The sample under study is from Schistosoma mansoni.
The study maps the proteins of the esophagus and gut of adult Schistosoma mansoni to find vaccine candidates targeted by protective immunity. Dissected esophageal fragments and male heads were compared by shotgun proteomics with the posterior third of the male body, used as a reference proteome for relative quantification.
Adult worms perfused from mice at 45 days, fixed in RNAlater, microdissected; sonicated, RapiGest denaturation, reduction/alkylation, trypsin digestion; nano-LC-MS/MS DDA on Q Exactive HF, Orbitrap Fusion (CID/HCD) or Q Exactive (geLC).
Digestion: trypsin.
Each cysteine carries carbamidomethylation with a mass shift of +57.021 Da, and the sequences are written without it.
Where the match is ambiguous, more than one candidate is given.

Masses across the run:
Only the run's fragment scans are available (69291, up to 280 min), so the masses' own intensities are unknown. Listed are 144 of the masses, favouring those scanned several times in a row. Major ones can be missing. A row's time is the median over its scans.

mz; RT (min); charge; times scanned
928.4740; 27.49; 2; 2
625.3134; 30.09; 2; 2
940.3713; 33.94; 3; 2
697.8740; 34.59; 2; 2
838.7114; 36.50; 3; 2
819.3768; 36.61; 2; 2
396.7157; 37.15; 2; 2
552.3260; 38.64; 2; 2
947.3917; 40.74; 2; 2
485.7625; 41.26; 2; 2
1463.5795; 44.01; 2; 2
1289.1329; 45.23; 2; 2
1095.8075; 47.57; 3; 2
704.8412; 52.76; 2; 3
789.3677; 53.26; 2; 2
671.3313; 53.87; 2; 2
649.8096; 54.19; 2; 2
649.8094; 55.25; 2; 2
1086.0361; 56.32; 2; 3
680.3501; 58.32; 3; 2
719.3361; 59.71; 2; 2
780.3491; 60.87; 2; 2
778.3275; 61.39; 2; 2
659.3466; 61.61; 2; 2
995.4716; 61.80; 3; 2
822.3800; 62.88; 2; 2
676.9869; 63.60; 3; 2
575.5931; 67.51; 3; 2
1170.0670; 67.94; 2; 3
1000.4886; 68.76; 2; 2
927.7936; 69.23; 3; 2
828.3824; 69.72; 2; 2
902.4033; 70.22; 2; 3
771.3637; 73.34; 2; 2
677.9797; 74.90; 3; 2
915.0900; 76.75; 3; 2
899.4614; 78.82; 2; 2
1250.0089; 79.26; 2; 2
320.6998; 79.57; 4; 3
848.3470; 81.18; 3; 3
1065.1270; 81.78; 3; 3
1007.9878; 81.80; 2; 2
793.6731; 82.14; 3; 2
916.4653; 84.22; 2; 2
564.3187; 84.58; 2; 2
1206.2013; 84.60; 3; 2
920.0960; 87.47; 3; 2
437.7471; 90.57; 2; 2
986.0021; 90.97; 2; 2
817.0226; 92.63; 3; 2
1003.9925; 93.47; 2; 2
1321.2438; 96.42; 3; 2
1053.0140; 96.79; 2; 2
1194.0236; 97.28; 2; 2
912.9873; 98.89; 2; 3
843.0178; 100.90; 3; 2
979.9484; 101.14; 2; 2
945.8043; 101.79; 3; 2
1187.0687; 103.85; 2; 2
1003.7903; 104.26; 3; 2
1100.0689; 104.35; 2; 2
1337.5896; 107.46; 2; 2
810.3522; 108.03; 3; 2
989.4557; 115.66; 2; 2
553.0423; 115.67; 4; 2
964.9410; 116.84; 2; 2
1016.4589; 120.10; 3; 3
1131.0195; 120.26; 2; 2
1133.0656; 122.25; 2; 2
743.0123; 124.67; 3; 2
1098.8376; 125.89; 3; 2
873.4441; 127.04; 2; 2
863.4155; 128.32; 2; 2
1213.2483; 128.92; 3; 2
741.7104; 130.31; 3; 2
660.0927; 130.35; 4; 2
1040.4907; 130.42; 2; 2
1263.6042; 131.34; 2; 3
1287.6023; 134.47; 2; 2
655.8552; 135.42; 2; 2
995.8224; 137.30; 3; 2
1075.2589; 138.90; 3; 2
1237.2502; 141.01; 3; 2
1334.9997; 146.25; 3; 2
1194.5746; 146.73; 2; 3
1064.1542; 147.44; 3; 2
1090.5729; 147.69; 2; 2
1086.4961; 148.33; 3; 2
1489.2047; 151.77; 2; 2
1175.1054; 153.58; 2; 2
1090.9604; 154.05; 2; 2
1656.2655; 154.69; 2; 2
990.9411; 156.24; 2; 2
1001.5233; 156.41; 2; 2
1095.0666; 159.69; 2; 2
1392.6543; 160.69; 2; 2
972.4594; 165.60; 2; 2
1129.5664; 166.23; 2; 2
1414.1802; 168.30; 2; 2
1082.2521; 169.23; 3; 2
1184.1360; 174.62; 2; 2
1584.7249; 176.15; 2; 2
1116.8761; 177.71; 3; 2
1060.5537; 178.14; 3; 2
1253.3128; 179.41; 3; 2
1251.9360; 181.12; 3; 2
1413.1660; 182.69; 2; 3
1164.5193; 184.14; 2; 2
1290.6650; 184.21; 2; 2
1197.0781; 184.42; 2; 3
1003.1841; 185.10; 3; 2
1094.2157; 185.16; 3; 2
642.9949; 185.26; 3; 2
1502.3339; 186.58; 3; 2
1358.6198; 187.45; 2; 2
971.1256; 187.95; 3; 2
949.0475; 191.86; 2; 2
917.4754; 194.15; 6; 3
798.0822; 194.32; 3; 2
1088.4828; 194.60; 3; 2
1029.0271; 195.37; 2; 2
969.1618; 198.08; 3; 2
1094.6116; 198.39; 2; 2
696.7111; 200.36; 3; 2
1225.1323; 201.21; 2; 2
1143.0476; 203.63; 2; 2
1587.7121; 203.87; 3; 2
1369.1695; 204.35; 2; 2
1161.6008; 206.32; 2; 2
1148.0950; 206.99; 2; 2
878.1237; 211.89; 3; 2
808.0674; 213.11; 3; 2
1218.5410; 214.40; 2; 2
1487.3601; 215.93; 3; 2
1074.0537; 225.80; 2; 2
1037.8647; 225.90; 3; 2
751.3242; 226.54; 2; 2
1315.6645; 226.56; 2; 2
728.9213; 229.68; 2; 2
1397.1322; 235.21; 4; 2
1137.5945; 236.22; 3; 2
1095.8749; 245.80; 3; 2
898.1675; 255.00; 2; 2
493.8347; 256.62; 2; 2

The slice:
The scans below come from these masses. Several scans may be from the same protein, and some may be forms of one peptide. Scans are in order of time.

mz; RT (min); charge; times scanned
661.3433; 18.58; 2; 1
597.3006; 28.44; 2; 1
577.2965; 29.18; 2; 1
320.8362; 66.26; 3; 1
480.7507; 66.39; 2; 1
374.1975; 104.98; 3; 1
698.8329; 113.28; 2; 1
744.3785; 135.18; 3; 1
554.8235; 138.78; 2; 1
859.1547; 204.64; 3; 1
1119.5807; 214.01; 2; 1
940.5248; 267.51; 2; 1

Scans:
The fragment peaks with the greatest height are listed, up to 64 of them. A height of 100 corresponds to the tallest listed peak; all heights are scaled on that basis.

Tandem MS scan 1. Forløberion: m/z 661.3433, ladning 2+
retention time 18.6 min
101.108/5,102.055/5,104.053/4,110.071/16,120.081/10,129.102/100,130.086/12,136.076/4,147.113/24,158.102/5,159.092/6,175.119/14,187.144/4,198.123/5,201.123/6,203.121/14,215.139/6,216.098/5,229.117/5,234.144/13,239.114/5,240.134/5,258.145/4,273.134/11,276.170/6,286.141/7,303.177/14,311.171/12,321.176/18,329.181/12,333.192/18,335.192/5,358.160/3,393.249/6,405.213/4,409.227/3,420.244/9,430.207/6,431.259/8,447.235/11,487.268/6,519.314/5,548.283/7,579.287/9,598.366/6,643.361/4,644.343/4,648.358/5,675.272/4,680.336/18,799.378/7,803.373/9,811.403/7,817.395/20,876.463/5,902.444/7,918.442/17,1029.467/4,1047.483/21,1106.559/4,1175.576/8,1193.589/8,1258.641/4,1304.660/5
Possible identities:
* KSTEEVEVVSSK (prob. 99%)
From: Signal peptide peptidase (A0A5K4FCU6)
Annotation: 101.11 a1+, 102.06 imm. E, 129.10 y1-H2O+, 130.09 y1-NH3+, 147.11 y1+, 198.12 b2-H2O+, 234.14 y2+, 321.18 y3+, 358.16 int(EEV), 420.24 y4+, 519.31 y5+, 579.29 b11-H2O++, 648.36 y6+, 803.37 b7+, 876.46 y8+, 902.44 b8+, 1106.56 y10+, 1175.58 b11+, 1193.59 y11+

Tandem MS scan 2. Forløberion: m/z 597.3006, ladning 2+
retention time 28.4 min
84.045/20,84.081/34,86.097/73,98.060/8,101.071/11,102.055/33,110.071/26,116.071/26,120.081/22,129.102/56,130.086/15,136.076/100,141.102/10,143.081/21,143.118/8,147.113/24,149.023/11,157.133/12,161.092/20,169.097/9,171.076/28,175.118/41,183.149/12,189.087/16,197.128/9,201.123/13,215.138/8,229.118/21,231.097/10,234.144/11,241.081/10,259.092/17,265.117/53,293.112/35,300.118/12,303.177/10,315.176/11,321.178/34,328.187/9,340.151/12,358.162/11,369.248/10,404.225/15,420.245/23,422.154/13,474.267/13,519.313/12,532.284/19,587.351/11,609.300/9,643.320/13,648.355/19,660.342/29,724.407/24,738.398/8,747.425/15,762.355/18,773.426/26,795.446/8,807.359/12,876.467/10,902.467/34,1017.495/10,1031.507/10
Against scan 1, the neutral mass is about 128.09 Da lighter. The peaks in common include scan 1's y1+, y2+, y3+, y4+, y5+, y6+ and y8+.
Possible identities:
* STEEVEVVSSK (prob. 99%)
From: Signal peptide peptidase (A0A5K4FCU6)
Annotation: 84.05 imm. E-H2O, 84.08 imm. K-NH3, 102.06 imm. E, 129.10 y1-H2O+, 130.09 y1-NH3+, 147.11 y1+, 161.09 a2+, 171.08 b2-H2O+, 189.09 b2+, 234.14 y2+, 300.12 b3-H2O+, 321.18 y3+, 420.25 y4+, 519.31 y5+, 648.36 y6+, 747.43 y7+, 876.47 y8+

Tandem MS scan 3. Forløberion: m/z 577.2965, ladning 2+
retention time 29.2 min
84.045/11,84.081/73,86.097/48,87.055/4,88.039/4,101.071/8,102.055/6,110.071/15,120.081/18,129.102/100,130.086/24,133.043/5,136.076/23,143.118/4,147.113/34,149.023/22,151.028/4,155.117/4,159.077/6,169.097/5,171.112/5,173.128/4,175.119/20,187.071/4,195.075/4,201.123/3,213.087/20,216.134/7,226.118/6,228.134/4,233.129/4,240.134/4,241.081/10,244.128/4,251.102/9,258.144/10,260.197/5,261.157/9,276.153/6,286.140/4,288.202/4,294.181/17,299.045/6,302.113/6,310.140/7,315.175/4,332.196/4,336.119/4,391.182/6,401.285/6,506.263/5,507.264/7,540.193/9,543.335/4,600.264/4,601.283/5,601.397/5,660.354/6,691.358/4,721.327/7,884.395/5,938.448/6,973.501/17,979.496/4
Possible identities:
* SKYDGLVDEK (prob. 90%)
From: PDZ_6 domain-containing protein (A0A5K4F0P7)
Annotation: 84.05 imm. E-H2O, 84.08 imm. K-NH3, 86.10 imm. L/I, 88.04 imm. D, 102.06 imm. E, 129.10 y1-H2O+, 130.09 y1-NH3+, 136.08 imm. Y, 147.11 y1+, 216.13 b2+, 258.14 y2-H2O+, 276.15 y2+, 286.14 int(DGL), 336.12 int(YDG), 391.18 y3+, 660.35 y6+, 938.45 y8+

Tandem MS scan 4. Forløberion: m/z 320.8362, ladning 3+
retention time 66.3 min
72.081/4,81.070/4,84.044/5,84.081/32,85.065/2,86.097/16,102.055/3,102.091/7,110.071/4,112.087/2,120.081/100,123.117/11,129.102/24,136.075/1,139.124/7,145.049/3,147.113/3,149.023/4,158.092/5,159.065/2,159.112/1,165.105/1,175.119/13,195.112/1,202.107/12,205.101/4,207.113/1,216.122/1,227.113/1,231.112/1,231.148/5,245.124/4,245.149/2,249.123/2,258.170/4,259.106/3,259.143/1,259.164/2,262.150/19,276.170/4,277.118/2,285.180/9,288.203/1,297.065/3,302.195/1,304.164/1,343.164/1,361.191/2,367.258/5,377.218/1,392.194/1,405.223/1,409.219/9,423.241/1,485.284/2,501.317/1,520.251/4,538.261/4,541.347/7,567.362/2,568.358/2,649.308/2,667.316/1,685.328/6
Possible identities:
* FKFEFSR (prob. 99%)
From: Signal peptide peptidase (A0A5K4FCU6)
Annotation: 84.04 imm. E-H2O, 84.08 imm. K-NH3, 102.06 imm. E, 112.09 imm. R-NH3, 120.08 imm. F, 158.09 y1-NH3+, 175.12 y1+, 245.12 y2-NH3+, 249.12 int(FE-CO), 259.11 int(FE-H2O), 259.14 b2-NH3+, 262.15 y2+, 276.17 b2+, 277.12 int(FE), 343.16 y5++, 392.19 y3-NH3+, 405.22 b3-H2O+, 409.22 y3+, 423.24 b3+, 520.25 y4-H2O+, 538.26 y4+, 667.32 y5-H2O+, 685.33 y5+

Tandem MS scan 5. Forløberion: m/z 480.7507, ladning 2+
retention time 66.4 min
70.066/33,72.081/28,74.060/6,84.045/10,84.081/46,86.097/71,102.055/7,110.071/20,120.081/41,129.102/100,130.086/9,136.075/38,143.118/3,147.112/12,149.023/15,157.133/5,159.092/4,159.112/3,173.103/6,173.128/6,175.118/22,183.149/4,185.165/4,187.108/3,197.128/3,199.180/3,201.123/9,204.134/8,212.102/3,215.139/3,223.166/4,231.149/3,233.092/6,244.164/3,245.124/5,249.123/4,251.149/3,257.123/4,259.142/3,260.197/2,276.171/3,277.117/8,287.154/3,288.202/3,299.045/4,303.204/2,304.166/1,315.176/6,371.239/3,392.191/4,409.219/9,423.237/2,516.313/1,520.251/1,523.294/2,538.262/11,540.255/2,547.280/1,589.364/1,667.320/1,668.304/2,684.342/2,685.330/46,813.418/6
Same neutral mass as scan 4, in a different charge state and at about the same time. The peaks in common include that scan's b2+, b3+, y1+, y3+, y4+ and y5+.
Possible identities:
* FKFEFSR (prob. 98%)
From: Signal peptide peptidase (A0A5K4FCU6)
Annotation: 84.05 imm. E-H2O, 84.08 imm. K-NH3, 102.06 imm. E, 120.08 imm. F, 175.12 y1+, 245.12 y2-NH3+, 259.14 b2-NH3+, 276.17 b2+, 392.19 y3-NH3+, 409.22 y3+, 423.24 b3+, 520.25 y4-H2O+, 538.26 y4+, 667.32 y5-H2O+, 668.30 y5-NH3+, 685.33 y5+, 813.42 y6+

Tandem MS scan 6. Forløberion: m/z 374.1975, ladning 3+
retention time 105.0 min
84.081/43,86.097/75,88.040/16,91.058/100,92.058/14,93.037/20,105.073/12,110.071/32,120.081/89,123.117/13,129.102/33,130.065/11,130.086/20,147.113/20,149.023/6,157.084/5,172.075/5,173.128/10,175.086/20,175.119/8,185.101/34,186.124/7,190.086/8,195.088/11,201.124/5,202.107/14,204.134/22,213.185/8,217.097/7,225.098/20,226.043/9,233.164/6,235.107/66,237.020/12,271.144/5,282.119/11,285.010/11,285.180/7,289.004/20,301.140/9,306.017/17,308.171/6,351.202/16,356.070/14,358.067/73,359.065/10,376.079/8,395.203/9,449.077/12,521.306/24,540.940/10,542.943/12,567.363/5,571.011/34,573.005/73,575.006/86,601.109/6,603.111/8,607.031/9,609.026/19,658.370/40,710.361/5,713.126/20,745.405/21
Possible identities:
* DFLSHGLFGK (prob. 99%)
From: Signal peptide peptidase (A0A5K4FCU6)
Annotation: 84.08 imm. K-NH3, 86.10 imm. L/I, 88.04 a1+, 110.07 imm. H, 120.08 imm. F, 129.10 y1-H2O+, 130.09 y1-NH3+, 147.11 y1+, 186.12 y2-H2O+, 204.13 y2+, 235.11 a2+, 282.12 int(SHG), 308.17 int(HGL), 351.20 y3+, 395.20 int(LSHG), 521.31 y5+, 658.37 y6+, 745.41 y7+

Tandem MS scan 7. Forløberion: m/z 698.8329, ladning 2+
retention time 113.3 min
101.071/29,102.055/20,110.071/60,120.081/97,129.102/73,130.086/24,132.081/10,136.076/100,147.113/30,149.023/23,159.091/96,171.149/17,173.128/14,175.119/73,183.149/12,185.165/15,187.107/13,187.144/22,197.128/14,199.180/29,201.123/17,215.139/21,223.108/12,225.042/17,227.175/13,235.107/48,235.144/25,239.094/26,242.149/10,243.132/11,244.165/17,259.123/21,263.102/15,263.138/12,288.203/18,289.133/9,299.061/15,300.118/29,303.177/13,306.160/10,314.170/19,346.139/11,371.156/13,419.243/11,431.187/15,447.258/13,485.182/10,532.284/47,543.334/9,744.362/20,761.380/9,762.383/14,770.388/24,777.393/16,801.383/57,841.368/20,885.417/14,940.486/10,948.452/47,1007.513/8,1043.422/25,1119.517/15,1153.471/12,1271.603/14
Possible identities:
* VYWFGPDGVSNR (prob. 99%)
From: non-specific serine/threonine protein kinase (A0A3Q0KUT5)
Annotation: 120.08 imm. F, 136.08 imm. Y, 159.09 imm. W, 175.12 y1+, 235.14 a2+, 263.14 b2+, 532.28 y5+, 744.36 y7+, 801.38 y8+, 948.45 y9+

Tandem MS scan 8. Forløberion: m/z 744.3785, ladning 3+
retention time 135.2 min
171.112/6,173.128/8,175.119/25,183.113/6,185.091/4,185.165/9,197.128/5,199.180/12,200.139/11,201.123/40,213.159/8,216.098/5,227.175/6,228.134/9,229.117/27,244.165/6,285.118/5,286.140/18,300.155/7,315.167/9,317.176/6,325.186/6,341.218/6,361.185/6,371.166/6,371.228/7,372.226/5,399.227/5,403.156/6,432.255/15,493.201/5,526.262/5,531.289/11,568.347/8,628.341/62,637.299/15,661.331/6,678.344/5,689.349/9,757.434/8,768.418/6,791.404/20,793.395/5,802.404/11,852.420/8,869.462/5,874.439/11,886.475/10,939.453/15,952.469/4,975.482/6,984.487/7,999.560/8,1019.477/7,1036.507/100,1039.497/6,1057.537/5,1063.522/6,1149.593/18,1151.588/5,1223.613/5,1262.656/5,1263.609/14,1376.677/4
Possible identities:
* N(deam)LTGTARYASINAHAGIEQSR (prob. 50%)
From: non-specific serine/threonine protein kinase (A0A3Q0KUT5), if the peptide is right
Annotation: 175.12 y1+, 201.12 a2+, 229.12 b2+, 300.16 int(GIE), 315.17 int(SIN), 689.35 y6+, 791.40 b16-H2O++, 1019.48 b10-NH3+, 1036.51 b10+, 1149.59 b11+, 1263.61 b12+

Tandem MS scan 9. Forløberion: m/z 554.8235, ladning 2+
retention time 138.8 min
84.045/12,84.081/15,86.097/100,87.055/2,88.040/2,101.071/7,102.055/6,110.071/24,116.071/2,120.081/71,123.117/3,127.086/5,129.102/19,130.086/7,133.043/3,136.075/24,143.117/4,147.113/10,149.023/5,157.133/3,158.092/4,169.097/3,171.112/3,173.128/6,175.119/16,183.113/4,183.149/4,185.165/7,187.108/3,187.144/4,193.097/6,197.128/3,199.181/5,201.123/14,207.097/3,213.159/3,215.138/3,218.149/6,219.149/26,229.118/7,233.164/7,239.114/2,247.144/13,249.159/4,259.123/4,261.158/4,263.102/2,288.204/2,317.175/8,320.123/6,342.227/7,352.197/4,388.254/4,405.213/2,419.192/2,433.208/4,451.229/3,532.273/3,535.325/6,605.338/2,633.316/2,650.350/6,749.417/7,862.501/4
Possible identities:
* VFIVDFGLAK (prob. 99%)
From: non-specific serine/threonine protein kinase (A0A3Q0KUT5)
Annotation: 84.08 imm. K-NH3, 86.10 imm. L/I, 88.04 imm. D, 120.08 imm. F, 129.10 y1-H2O+, 130.09 y1-NH3+, 143.12 int(GL-CO), 147.11 y1+, 171.11 int(GL), 185.17 int(IV-CO), 201.12 y2-NH3+, 213.16 int(IV), 218.15 y2+, 219.15 a2+, 233.16 int(FI-CO), 247.14 b2+, 261.16 int(FI), 263.10 int(DF), 320.12 int(DFG), 388.25 y4+, 419.19 int(VDFG), 433.21 int(DFGL), 535.33 y5+, 650.35 y6+, 749.42 y7+, 862.50 y8+

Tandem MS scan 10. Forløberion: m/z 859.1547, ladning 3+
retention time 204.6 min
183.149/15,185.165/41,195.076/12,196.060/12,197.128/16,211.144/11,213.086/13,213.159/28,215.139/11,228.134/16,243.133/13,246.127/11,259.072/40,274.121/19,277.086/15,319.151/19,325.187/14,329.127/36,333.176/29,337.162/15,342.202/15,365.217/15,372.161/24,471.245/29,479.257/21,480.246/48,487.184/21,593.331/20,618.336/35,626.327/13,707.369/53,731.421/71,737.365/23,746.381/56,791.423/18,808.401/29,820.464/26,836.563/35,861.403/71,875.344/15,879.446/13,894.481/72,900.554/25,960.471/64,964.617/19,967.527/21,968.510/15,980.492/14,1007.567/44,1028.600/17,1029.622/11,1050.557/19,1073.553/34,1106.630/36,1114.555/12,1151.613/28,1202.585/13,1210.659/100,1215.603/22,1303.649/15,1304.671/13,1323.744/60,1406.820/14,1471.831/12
Possible identities:
* HAQPALLYLVPACLGAPLLM(ox)ALVK (prob. 90%)
From: Signal peptide peptidase (A0A5K4FCU6)
Annotation: 319.15 b3-H2O+, 337.16 b3+, 618.34 b6+, 731.42 b7+, 836.56 y8-CH4SO+, 894.48 b8+, 900.55 y8+, 964.62 y10-CH4SO+, 1007.57 b9+, 1028.60 y10+, 1106.63 b10+
Further peaks fit a co-eluting peptide: VLEEIPVVIHNSHLVNILLTEIVDNQELSR (4+, m/z 859.73): 213.16 b2+, 342.20 b3+, 471.25 b4+, 746.38 y6+, 861.40 y7+, 960.47 y8+, 1073.55 y9+, 1303.65 y11+

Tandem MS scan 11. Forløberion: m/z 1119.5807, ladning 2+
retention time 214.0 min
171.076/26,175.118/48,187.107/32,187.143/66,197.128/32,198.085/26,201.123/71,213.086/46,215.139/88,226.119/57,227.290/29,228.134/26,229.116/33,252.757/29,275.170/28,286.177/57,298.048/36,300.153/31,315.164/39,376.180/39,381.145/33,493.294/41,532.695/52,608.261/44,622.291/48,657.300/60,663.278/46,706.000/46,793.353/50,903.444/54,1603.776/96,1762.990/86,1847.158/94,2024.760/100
Possible identities: no peptide assigned

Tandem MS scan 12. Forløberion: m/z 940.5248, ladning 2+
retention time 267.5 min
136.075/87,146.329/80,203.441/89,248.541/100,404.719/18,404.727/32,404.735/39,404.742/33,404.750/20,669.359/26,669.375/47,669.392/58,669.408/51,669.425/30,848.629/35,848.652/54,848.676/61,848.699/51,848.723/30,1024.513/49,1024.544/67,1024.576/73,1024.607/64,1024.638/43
Possible identities: none found

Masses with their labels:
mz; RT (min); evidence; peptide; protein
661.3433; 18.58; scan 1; KSTEEVEVVSSK; Signal peptide peptidase (A0A5K4FCU6)
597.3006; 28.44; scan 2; STEEVEVVSSK; Signal peptide peptidase (A0A5K4FCU6)
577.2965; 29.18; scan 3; SKYDGLVDEK; PDZ_6 domain-containing protein (A0A5K4F0P7)
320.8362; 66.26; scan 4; FKFEFSR; Signal peptide peptidase (A0A5K4FCU6)
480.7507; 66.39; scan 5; FKFEFSR; Signal peptide peptidase (A0A5K4FCU6)
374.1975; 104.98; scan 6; DFLSHGLFGK; Signal peptide peptidase (A0A5K4FCU6)
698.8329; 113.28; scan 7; VYWFGPDGVSNR; non-specific serine/threonine protein kinase (A0A3Q0KUT5)
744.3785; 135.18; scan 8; N(deam)LTGTARYASINAHAGIEQSR (uncertain); non-specific serine/threonine protein kinase (A0A3Q0KUT5), if the peptide is right
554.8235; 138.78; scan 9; VFIVDFGLAK; non-specific serine/threonine protein kinase (A0A3Q0KUT5)
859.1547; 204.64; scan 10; HAQPALLYLVPACLGAPLLM(ox)ALVK; Signal peptide peptidase (A0A5K4FCU6)
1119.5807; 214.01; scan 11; not assigned; -
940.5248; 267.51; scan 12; not assigned; -

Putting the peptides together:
- Scans 1, 2, 4, 5, 6 and 10: 5 peptides of Signal peptide peptidase (A0A5K4FCU6). These scans cover residues 52-63, 128-134, 245-254 and 313-336 of its 368 residues.
- Scans 7 and 9: 2 peptides of non-specific serine/threonine protein kinase (A0A3Q0KUT5). These scans cover residues 77-88 and 157-166 of its 425 residues. Scan 8 may belong here too.